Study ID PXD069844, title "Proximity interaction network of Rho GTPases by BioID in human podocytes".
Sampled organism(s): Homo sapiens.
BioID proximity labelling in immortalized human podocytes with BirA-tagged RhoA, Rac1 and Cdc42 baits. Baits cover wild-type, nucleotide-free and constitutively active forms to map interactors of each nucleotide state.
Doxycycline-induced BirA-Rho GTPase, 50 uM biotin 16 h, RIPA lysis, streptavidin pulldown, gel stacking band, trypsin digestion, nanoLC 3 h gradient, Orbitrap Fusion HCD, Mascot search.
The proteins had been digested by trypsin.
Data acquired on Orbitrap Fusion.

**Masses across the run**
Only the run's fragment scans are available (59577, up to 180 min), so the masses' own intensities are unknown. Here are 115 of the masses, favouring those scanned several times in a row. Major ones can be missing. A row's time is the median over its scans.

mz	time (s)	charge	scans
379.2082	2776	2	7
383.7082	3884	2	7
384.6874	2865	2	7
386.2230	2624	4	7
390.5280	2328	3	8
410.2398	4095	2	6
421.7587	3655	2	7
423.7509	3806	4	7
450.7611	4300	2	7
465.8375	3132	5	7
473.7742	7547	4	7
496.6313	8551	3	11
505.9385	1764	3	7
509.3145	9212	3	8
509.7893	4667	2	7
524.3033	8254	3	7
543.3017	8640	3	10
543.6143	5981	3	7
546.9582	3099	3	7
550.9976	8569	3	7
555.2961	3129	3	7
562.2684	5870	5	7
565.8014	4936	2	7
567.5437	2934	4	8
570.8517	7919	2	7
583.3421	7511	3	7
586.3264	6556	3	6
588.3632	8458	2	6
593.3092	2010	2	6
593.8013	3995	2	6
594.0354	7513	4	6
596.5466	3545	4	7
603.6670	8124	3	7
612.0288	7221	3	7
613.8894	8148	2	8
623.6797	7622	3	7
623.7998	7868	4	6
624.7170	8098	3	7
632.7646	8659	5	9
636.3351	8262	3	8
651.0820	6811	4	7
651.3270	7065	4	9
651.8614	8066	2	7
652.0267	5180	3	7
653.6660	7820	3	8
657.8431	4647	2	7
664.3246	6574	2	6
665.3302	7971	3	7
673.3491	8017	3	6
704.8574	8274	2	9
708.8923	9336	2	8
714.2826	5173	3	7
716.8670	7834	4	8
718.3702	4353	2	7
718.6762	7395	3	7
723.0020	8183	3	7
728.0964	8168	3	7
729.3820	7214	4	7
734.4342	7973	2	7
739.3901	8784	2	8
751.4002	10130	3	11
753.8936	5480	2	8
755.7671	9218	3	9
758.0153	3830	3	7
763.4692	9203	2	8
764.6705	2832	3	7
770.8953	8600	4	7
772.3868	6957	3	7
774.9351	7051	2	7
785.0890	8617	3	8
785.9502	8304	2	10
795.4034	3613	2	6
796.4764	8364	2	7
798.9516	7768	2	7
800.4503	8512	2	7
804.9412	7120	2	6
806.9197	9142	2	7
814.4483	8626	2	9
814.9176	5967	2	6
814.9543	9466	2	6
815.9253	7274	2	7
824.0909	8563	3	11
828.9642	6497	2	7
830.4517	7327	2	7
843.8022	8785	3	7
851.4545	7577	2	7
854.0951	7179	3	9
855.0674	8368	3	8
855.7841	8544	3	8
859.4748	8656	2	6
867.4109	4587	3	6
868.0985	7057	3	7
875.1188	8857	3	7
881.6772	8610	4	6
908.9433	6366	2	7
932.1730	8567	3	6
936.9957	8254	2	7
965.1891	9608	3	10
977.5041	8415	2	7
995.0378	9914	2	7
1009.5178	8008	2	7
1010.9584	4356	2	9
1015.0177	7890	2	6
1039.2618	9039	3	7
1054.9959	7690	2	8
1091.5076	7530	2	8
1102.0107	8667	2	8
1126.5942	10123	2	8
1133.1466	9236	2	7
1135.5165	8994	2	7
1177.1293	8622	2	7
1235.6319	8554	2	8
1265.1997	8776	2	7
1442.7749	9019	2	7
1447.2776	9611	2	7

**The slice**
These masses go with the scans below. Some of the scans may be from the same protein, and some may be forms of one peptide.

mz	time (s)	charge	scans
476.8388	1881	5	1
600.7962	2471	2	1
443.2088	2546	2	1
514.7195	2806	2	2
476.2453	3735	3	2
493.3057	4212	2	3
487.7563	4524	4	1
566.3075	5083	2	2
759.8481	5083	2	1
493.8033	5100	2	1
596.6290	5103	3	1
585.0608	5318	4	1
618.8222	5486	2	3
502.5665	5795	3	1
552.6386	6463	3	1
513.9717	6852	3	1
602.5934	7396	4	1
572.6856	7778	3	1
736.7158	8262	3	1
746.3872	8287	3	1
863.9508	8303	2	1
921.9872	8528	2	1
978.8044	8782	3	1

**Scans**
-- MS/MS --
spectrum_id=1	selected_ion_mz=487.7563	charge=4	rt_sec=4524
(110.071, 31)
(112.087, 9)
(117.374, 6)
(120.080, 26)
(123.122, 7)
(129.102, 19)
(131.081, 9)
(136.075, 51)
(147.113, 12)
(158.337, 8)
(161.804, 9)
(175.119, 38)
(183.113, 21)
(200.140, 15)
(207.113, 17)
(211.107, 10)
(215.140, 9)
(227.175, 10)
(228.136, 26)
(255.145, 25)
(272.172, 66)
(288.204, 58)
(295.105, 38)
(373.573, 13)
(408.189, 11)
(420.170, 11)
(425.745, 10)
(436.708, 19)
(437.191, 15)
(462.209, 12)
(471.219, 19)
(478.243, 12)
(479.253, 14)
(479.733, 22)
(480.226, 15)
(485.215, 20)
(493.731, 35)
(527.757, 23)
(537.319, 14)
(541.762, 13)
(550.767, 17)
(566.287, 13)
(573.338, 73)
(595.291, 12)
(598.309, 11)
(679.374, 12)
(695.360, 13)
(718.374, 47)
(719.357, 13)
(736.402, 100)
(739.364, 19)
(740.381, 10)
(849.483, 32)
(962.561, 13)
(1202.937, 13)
Ions assigned: [(110.071, "immonium H"), (112.087, "immonium R-NH3"), (136.075, "immonium Y"), (175.119, "y1"), (200.140, "a2"), (211.107, "b2-NH3"), (215.140, "int TI"), (227.175, "int LL"), (228.136, "b2"), (255.145, "y2-NH3"), (272.172, "y2"), (485.215, "b9-NH3 2+"), (493.731, "b9 2+"), (541.762, "b10-NH3 2+"), (573.338, "y5"), (736.402, "y6"), (849.483, "y7"), (962.561, "y8")]
Peptide candidates:
1) LNGPQDHSHLLYSTIPR, 90%

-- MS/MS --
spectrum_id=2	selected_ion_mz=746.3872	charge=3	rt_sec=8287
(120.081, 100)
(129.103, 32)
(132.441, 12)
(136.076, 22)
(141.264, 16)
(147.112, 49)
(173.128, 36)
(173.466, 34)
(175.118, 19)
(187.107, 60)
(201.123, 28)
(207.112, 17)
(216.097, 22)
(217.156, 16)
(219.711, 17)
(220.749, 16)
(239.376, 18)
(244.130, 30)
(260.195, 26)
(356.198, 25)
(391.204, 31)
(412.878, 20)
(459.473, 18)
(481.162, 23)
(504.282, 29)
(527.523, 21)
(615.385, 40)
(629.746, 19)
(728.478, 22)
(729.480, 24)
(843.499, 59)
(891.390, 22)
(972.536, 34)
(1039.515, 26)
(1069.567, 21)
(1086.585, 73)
Ions assigned: [(120.081, "immonium F"), (129.103, "y1-H2O"), (147.112, "y1"), (244.130, "b2"), (260.195, "y2"), (391.204, "b3"), (504.282, "b4"), (615.385, "y5"), (728.478, "y6"), (843.499, "y7"), (972.536, "y8"), (1069.567, "y9-NH3"), (1086.585, "y9")]
Peptide candidates:
1) GK[Carboxymethyl]FLQGDSFLNEDLNQLIK, 75%
2) something else, 25%

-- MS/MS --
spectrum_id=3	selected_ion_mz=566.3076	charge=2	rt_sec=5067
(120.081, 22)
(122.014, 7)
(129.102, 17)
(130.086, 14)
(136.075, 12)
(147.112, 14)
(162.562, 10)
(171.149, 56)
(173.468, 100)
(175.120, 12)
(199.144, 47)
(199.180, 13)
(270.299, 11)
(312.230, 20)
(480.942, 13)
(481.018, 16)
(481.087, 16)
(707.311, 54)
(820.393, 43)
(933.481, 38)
Ions assigned: [(129.102, "y1-H2O"), (130.086, "y1-NH3"), (147.112, "y1"), (171.149, "a2"), (199.144, "b2"), (312.230, "b3"), (707.311, "y7"), (820.393, "y8"), (933.481, "y9")]
Peptide candidates:
1) VVLLGEGC[Carboxymethyl]VGK, 90%

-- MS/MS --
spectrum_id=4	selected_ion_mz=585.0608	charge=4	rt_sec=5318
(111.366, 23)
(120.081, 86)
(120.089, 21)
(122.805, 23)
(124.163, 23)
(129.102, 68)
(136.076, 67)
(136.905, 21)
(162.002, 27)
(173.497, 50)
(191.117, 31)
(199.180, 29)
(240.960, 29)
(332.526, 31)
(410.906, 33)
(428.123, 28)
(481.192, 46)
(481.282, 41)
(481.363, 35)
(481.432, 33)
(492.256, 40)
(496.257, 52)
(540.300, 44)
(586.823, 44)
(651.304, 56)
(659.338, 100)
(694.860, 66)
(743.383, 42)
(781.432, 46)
Ions assigned: none made
Peptide candidates: unknown

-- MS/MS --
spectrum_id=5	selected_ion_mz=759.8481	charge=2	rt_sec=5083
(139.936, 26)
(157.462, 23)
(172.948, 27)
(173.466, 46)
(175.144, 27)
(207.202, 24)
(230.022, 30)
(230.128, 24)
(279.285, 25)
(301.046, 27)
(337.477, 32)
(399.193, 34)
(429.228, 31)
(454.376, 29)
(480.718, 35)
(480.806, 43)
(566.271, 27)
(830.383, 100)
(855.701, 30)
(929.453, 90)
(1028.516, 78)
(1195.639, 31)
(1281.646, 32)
Ions assigned: [(566.271, "y5"), (830.383, "y7"), (929.453, "y8"), (1028.516, "y9")]
Peptide candidates:
1) ETC[Carboxymethyl]VVVYTGYGNR, 90%

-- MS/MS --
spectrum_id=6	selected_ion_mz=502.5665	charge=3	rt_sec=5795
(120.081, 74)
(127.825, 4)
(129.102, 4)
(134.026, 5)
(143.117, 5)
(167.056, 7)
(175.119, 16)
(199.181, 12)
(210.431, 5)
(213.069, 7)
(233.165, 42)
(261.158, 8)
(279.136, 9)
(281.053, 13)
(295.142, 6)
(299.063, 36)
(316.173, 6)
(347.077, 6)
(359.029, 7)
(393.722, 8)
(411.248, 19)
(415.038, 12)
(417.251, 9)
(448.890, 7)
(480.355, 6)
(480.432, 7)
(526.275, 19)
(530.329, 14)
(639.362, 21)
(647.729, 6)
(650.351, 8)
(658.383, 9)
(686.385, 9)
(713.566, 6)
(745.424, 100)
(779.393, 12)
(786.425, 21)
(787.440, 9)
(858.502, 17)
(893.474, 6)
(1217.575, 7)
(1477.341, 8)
Ions assigned: [(120.081, "immonium F"), (134.026, "a1"), (175.119, "y1"), (393.722, "y6 2+"), (411.248, "y3"), (526.275, "y4"), (639.362, "y5"), (786.425, "y6")]
Peptide candidates:
1) C[Carboxymethyl]PENAFFLDHVR, 90%

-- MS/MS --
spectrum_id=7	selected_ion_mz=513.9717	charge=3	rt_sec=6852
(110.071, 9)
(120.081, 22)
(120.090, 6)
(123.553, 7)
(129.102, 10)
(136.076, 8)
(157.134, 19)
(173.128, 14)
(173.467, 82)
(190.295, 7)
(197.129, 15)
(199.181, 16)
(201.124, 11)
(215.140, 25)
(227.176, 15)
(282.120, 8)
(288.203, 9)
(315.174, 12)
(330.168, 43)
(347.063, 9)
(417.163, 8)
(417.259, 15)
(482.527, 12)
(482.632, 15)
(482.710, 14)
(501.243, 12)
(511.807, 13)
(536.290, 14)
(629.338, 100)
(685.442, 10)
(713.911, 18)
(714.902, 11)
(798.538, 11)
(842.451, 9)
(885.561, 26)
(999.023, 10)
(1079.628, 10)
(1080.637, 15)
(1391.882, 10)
Ions assigned: [(110.071, "immonium H"), (120.081, "immonium F"), (173.128, "a2"), (201.124, "b2"), (282.120, "int GHS"), (288.203, "y2"), (511.807, "y9 2+"), (685.442, "y6"), (713.911, "y13 2+"), (885.561, "y8"), (1079.628, "y10")]
Peptide candidates:
1) ISFIGHSLGNLIIR, 70%
2) ISFIGHSLGNIIIR, 25%
These differ only by I and L, which have the same mass.

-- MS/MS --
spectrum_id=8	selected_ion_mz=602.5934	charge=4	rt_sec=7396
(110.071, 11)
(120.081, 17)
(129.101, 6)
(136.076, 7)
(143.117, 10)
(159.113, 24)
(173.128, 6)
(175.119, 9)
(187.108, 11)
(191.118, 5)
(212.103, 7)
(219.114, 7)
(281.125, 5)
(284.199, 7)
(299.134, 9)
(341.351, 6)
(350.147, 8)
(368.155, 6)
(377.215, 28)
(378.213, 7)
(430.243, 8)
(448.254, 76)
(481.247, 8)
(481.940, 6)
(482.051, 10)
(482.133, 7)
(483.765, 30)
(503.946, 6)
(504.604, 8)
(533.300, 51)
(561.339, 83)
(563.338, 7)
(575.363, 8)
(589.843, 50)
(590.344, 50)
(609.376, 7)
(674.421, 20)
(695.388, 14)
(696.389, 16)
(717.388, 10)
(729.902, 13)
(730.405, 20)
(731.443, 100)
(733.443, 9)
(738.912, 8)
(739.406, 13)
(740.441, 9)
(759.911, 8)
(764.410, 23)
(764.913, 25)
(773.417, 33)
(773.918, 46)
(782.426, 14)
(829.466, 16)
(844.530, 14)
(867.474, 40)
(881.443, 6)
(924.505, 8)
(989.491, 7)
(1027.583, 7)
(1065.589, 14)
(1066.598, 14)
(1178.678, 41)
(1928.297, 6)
Ions assigned: [(110.071, "immonium H"), (175.119, "y1"), (212.103, "int PN"), (281.125, "int PNS-H2O"), (284.199, "int IGI"), (299.134, "int PNS"), (377.215, "y3"), (430.243, "y4-H2O"), (448.254, "y4"), (483.765, "b8 2+"), (533.300, "b9 2+"), (561.339, "y5"), (589.843, "b10 2+"), (590.344, "b10 2+ isotope"), (674.421, "y6"), (695.388, "b12 2+"), (729.902, "b13-H2O 2+"), (730.405, "b13-H2O 2+ isotope"), (731.443, "y7"), (738.912, "b13 2+"), (773.417, "b14-H2O 2+"), (773.918, "b14-NH3 2+"), (782.426, "b14 2+"), (829.466, "b7"), (844.530, "y8"), (867.474, "b16 2+"), (1065.589, "b9"), (1066.598, "b20 2+"), (1178.678, "b10")]
Peptide candidates:
1) RLC[Carboxymethyl]TLALHVLPNSSIGILATTR, 99%

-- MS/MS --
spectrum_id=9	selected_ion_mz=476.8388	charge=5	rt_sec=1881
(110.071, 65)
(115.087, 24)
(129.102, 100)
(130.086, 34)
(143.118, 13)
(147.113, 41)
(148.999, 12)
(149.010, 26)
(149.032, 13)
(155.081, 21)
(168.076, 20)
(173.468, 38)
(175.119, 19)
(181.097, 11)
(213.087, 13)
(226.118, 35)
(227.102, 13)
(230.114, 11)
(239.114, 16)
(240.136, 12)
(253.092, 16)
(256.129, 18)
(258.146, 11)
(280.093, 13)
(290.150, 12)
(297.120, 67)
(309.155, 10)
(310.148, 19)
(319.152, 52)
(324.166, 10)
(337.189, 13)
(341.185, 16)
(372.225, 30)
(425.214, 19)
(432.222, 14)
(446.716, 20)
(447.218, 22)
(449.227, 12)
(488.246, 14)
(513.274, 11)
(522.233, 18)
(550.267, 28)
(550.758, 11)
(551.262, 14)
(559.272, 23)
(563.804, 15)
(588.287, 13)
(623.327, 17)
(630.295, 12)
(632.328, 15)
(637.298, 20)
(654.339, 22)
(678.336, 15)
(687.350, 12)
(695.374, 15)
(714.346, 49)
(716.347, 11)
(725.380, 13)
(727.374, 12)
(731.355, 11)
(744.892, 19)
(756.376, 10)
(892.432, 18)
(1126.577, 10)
Ions assigned: [(110.071, "immonium H"), (129.102, "y1-H2O"), (130.086, "y1-NH3"), (147.113, "y1"), (155.081, "int PG"), (213.087, "int PD"), (226.118, "int PQ"), (227.102, "int PE"), (239.114, "b2"), (256.129, "int PGT"), (258.146, "y2-NH3"), (310.148, "b5-H2O 2+"), (319.152, "b5 2+"), (324.166, "int HK[Carboxymethyl]"), (372.225, "y3"), (425.214, "b3"), (432.222, "int TSSR"), (446.716, "b8 2+"), (447.218, "b8 2+ isotope"), (513.274, "y9 2+"), (550.267, "b10-H2O 2+"), (550.758, "b10-NH3 2+"), (551.262, "int PQHTS"), (559.272, "b10 2+"), (563.804, "y10 2+"), (623.327, "y11-H2O 2+"), (632.328, "y11 2+"), (637.298, "b5"), (678.336, "y6-NH3"), (687.350, "y12-H2O 2+"), (695.374, "y6"), (716.347, "b6-H2O"), (744.892, "y13 2+"), (892.432, "b8"), (1126.577, "y10")]
Peptide candidates:
1) THK[Carboxymethyl]PDPGTPQHTSSRPPEPQK, 35%
2) something else, 65%

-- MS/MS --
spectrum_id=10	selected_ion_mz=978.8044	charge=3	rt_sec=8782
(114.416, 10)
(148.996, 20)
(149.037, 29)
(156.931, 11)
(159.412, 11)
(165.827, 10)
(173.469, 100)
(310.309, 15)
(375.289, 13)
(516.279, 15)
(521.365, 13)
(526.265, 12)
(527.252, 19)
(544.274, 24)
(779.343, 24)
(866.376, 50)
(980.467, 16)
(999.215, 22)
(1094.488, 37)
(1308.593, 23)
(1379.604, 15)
Ions assigned: [(516.279, "a5"), (526.265, "b5-H2O"), (527.252, "b5-NH3"), (544.274, "b5"), (779.343, "y6"), (866.376, "y7"), (1094.488, "y9"), (1308.593, "y11"), (1379.604, "y12")]
Peptide candidates:
1) TQSNLPTSLEGLSNLADVDLSC[Carboxymethyl]NDLTR, 60%
2) something else, 40%

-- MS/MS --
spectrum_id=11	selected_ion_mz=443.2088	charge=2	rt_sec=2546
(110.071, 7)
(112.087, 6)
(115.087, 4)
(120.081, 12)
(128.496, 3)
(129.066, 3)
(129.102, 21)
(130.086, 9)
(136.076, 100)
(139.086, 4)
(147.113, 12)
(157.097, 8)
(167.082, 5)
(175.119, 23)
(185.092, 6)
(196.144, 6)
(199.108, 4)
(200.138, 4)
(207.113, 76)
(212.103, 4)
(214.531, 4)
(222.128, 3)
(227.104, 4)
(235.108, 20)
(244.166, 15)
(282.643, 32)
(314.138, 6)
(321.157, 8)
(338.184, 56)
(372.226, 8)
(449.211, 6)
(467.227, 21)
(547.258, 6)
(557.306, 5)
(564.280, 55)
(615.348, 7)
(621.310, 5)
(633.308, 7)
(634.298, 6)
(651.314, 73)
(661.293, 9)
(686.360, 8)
Ions assigned: [(112.087, "immonium R-NH3"), (136.076, "immonium Y"), (157.097, "int SP-CO"), (167.082, "int SP-H2O"), (175.119, "y1"), (185.092, "int SP"), (199.108, "int PE-CO"), (207.113, "a2"), (227.104, "int PE"), (235.108, "b2"), (282.643, "y4 2+"), (314.138, "int SPE"), (321.157, "y2-NH3"), (338.184, "y2"), (449.211, "y3-H2O"), (467.227, "y3"), (547.258, "y4-NH3"), (564.280, "y4"), (633.308, "y5-H2O"), (651.314, "y5")]
Peptide candidates:
1) AYSPEYR, 99%

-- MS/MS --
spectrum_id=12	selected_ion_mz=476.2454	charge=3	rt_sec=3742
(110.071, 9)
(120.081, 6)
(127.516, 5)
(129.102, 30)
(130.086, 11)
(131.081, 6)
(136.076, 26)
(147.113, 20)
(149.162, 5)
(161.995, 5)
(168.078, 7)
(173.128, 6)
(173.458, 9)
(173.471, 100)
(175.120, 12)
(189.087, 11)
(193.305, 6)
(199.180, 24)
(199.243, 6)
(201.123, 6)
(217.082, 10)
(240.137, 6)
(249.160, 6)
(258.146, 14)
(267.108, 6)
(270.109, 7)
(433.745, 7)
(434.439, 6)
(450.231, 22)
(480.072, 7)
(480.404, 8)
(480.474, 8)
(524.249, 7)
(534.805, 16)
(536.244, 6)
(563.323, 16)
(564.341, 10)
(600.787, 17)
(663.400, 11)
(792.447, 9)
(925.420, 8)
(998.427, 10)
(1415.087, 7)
Ions assigned: none made
Peptide candidates: unassigned

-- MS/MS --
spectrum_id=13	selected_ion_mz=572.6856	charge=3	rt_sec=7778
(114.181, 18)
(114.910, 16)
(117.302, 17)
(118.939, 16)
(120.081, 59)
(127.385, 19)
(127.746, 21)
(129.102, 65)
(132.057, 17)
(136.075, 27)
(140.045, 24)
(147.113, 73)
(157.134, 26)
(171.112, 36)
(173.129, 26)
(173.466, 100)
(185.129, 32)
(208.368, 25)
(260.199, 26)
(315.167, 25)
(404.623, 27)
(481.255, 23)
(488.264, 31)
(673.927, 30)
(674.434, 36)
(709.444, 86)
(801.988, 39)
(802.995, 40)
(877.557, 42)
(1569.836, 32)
Ions assigned: [(120.081, "immonium F"), (129.102, "y1-H2O"), (147.113, "y1"), (171.112, "b2"), (673.927, "y13 2+"), (674.434, "y13 2+ isotope"), (709.444, "y14 2+"), (801.988, "y16 2+"), (877.557, "y8")]
Peptide candidates:
1) LGQASLGVIKVISGFVK, 90%

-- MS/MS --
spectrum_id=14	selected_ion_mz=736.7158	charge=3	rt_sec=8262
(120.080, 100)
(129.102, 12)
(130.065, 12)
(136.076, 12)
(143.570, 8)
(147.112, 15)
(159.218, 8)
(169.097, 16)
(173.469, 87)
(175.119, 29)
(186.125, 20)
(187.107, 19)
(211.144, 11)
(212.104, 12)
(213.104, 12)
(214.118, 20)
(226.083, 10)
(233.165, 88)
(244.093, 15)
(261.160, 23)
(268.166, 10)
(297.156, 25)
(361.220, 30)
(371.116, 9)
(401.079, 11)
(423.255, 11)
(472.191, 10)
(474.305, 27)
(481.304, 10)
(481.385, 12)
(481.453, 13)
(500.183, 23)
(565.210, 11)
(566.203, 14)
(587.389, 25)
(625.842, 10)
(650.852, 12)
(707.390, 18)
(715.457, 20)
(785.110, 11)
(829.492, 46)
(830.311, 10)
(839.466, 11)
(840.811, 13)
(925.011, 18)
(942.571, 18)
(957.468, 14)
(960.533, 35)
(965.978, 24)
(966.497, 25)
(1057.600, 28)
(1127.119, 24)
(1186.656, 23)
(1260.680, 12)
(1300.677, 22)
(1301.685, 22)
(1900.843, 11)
Ions assigned: [(120.080, "immonium F"), (175.119, "y1"), (226.083, "int NE-H2O"), (233.165, "a2"), (244.093, "int NE"), (261.160, "b2"), (361.220, "y2"), (474.305, "y3"), (587.389, "y4"), (650.852, "y10 2+"), (707.390, "y11 2+"), (715.457, "y5"), (829.492, "y6"), (942.571, "y7"), (965.978, "y16-NH3 2+"), (1057.600, "y8"), (1186.656, "y9"), (1300.677, "y10"), (1301.685, "y10 isotope")]
Peptide candidates:
1) FLQGDSFLNEDLNQLIK[Carboxymethyl]R, 75%
2) something else, 25%

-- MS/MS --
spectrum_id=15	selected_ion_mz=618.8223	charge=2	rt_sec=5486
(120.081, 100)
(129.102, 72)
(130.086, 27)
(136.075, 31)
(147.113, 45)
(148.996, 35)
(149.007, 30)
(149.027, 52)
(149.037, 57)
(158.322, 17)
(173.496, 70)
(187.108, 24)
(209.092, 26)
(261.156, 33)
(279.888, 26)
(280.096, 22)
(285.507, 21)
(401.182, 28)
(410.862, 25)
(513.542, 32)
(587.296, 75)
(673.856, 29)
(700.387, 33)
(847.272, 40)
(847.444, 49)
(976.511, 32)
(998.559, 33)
Ions assigned: none made
Peptide candidates: none found

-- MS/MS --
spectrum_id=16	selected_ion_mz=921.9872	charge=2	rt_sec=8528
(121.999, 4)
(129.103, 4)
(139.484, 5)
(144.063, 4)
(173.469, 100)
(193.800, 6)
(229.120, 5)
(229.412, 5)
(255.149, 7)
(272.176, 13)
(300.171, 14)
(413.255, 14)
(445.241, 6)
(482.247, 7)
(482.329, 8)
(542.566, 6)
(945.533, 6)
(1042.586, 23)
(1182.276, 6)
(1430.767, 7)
Ions assigned: [(129.103, "y1-H2O"), (272.176, "a2"), (300.171, "b2"), (413.255, "b3"), (945.533, "y9"), (1042.586, "y10")]
Peptide candidates:
1) WLLLC[Carboxymethyl]NPGLADTIVEK, 90%

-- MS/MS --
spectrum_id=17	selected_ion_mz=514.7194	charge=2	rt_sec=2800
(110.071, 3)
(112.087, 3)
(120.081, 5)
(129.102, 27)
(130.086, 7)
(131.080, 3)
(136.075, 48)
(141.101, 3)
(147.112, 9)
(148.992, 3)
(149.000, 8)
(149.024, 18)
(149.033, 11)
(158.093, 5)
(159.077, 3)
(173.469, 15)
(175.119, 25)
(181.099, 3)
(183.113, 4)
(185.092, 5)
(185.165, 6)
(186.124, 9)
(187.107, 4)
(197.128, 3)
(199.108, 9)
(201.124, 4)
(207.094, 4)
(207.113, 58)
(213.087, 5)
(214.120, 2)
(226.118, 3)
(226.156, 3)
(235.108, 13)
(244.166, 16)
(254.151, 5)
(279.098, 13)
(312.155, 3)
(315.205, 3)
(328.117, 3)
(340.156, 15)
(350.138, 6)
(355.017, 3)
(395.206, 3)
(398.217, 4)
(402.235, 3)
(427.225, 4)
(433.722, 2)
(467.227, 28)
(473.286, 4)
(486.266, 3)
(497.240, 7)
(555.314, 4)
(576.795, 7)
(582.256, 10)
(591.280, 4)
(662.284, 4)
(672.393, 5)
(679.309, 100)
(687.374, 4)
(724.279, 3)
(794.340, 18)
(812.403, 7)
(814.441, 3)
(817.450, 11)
Ions assigned: [(112.087, "immonium R-NH3"), (136.075, "immonium Y"), (158.093, "y1-NH3"), (175.119, "y1"), (185.092, "int DP-CO"), (207.113, "a2"), (213.087, "int DP"), (235.108, "b2"), (279.098, "int YD"), (328.117, "int DPD"), (340.156, "y5 2+"), (350.138, "b3"), (467.227, "y3"), (582.256, "y4"), (662.284, "y5-NH3"), (679.309, "y5"), (794.340, "y6")]
Peptide candidates:
1) AYDPDYER, 99%

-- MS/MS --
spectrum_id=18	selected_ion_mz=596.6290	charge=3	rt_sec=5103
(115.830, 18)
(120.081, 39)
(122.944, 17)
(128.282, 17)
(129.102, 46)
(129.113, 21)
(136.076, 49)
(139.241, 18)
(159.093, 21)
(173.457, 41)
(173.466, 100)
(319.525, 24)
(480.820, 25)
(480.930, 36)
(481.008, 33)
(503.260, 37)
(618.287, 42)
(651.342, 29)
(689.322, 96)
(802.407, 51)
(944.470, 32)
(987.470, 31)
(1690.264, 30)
Ions assigned: [(120.081, "b2-H2O 2+"), (129.113, "immonium R"), (503.260, "y4"), (618.287, "y5"), (689.322, "y6"), (802.407, "y7"), (944.470, "y9")]
Peptide candidates:
1) KQC[Carboxymethyl]ANLQAAIADAEQR, 90%

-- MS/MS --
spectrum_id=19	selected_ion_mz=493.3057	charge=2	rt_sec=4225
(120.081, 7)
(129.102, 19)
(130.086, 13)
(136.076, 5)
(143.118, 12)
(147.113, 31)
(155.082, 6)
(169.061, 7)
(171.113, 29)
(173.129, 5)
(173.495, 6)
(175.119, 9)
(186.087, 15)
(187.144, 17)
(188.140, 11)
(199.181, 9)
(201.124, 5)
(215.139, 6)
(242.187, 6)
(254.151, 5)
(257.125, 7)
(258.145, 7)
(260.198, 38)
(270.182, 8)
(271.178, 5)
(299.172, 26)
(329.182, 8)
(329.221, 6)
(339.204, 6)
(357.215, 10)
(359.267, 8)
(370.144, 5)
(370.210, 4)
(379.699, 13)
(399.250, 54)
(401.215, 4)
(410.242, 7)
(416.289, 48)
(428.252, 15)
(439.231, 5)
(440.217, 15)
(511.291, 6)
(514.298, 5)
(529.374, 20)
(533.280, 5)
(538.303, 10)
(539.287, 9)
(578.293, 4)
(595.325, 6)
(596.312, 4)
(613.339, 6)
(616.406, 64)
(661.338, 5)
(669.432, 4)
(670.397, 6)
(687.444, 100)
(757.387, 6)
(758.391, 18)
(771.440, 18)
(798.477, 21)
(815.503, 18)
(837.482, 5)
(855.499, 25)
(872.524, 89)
Ions assigned: [(129.102, "y1-H2O"), (130.086, "y1-NH3"), (143.118, "a2"), (147.113, "y1"), (171.113, "b2"), (173.129, "int SL-CO"), (186.087, "int GQ"), (201.124, "int SL"), (242.187, "y2-H2O"), (257.125, "int GQA"), (258.145, "int SLG"), (260.198, "y2"), (270.182, "int LGV"), (271.178, "a3"), (299.172, "b3"), (329.182, "int ASLG"), (357.215, "int SLGV"), (359.267, "y3"), (370.210, "b4"), (399.250, "y8-H2O 2+"), (416.289, "y4"), (428.252, "y9-NH3 2+"), (439.231, "b5-H2O"), (440.217, "b5-NH3"), (529.374, "y5"), (616.406, "y6"), (669.432, "y7-H2O"), (687.444, "y7"), (798.477, "y8-NH3"), (815.503, "y8"), (855.499, "y9-NH3"), (872.524, "y9")]
Peptide candidates:
1) LGQASLGVIK, 99%

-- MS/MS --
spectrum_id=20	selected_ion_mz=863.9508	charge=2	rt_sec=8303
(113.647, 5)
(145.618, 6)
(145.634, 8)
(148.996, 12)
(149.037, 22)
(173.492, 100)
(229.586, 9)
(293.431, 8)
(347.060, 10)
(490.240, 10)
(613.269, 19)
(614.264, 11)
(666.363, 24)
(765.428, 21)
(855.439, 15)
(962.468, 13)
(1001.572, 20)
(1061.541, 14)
Ions assigned: [(613.269, "b5"), (666.363, "y5"), (765.428, "y6"), (855.439, "precursor-NH3 2+"), (962.468, "b8"), (1001.572, "y8"), (1061.541, "b9")]
Peptide candidates:
1) [Gln->pyro-Glu]-QLLNC[Carboxymethyl]LHVVTLYNR, 90%

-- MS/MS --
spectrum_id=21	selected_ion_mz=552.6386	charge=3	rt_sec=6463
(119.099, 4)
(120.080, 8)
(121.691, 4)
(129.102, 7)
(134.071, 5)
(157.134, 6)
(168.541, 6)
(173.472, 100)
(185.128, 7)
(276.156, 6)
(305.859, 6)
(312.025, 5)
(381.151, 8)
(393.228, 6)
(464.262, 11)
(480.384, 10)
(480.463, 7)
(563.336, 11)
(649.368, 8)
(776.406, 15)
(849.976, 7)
Ions assigned: [(120.080, "immonium F"), (129.102, "y1-H2O"), (276.156, "y2"), (393.228, "b4"), (464.262, "b5"), (563.336, "b6")]
Peptide candidates:
1) AAHIAVLDSEIFLEK, 65%
2) AAHIAVLDSELFLEK, 25%
These differ only by I and L, which have the same mass.

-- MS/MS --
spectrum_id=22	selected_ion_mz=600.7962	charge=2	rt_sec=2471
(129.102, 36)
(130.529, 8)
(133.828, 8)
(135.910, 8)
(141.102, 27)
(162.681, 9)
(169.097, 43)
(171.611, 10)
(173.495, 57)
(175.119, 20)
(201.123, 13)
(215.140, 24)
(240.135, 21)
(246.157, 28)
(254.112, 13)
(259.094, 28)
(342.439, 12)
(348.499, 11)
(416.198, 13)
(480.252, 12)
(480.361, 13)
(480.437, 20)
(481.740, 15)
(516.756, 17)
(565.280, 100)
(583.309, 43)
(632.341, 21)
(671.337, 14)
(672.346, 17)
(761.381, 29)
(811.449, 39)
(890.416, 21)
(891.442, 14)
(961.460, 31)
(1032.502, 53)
Ions assigned: [(141.102, "a2"), (169.097, "b2"), (175.119, "y1"), (240.135, "b3"), (246.157, "y2"), (259.094, "int EE"), (516.756, "y9 2+"), (565.280, "y10 2+"), (632.341, "y5"), (761.381, "y6"), (890.416, "y7"), (961.460, "y8"), (1032.502, "y9")]
Peptide candidates:
1) APAAEEKEEAR, 99%

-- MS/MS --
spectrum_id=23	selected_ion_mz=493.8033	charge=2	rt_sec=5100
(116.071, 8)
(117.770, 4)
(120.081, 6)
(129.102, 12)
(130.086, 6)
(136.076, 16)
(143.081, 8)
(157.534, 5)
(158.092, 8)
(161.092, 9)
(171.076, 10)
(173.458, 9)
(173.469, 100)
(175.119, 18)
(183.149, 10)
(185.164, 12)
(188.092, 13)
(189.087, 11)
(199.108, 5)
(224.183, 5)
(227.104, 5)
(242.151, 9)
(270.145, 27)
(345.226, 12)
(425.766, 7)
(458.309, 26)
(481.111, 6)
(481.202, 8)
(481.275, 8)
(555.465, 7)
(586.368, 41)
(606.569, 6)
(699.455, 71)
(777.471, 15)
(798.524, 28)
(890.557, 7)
Ions assigned: [(158.092, "y1-NH3"), (161.092, "a2"), (171.076, "b2-H2O"), (175.119, "y1"), (189.087, "b2"), (242.151, "int LQ"), (270.145, "b3-H2O"), (345.226, "y3"), (458.309, "y4"), (586.368, "y5"), (699.455, "y6"), (798.524, "y7")]
Peptide candidates:
1) STVLQLGIR, 99%

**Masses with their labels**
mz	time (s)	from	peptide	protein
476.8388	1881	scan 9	THK[Carboxymethyl]PDPGTPQHTSSRPPEPQK (only a guess)	TJP2, if the peptide is right
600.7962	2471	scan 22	APAAEEKEEAR	SLC7A5
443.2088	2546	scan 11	AYSPEYR	TJP2
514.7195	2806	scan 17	AYDPDYER	TJP2
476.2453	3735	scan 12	unassigned	-
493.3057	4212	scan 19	LGQASLGVIK	NOC3L
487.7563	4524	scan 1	LNGPQDHSHLLYSTIPR	CTNND1
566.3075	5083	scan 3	VVLLGEGC[Carboxymethyl]VGK	RAB21
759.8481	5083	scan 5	ETC[Carboxymethyl]VVVYTGYGNR	SMN1
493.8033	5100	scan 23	STVLQLGIR	VRK2
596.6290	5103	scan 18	KQC[Carboxymethyl]ANLQAAIADAEQR	KRT6A (or a close relative), a contaminant
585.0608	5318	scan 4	unassigned	-
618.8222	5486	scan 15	unassigned	-
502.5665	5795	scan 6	C[Carboxymethyl]PENAFFLDHVR	MYO1C
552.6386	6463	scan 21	AAHIAVLDSEIFLEK (I or L uncertain)	FAM135A (or a close relative)
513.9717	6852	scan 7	ISFIGHSLGNLIIR (I or L uncertain)	FAM135A (or a close relative)
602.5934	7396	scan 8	RLC[Carboxymethyl]TLALHVLPNSSIGILATTR	NOC3L
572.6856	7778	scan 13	LGQASLGVIKVISGFVK	NOC3L
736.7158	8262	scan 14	FLQGDSFLNEDLNQLIK[Carboxymethyl]R (uncertain)	NOC3L, if the peptide is right
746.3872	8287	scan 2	GK[Carboxymethyl]FLQGDSFLNEDLNQLIK (uncertain)	NOC3L, if the peptide is right
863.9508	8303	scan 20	[Gln->pyro-Glu]-QLLNC[Carboxymethyl]LHVVTLYNR	PYGB
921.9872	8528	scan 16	WLLLC[Carboxymethyl]NPGLADTIVEK	PYGB
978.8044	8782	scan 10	TQSNLPTSLEGLSNLADVDLSC[Carboxymethyl]NDLTR (uncertain)	FLII, if the peptide is right

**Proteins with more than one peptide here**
- Scans 7 and 21: 2 peptides of Protein FAM135A (FAM135A, Q9P2D6). These scans cover residues 1321-1334 and 1490-1504 of its 1515 residues. Each could also come from a close relative.
- Scans 8, 13 and 19: 3 peptides of Nucleolar complex protein 3 homolog (NOC3L, Q8WTT2). These scans cover residues 394-410 and 629-650 of its 800 residues. Scans 2 and 14 may belong here too.
- Scans 11 and 17: 2 peptides of Tight junction protein 2 (TJP2, Q9UDY2). These scans cover residues 256-270 of its 1190 residues. Scan 9 may belong here too.
- Scans 16 and 20: 2 peptides of Glycogen phosphorylase, brain form (PYGB, P11216). These scans cover residues 492-507 and 577-590 of its 843 residues.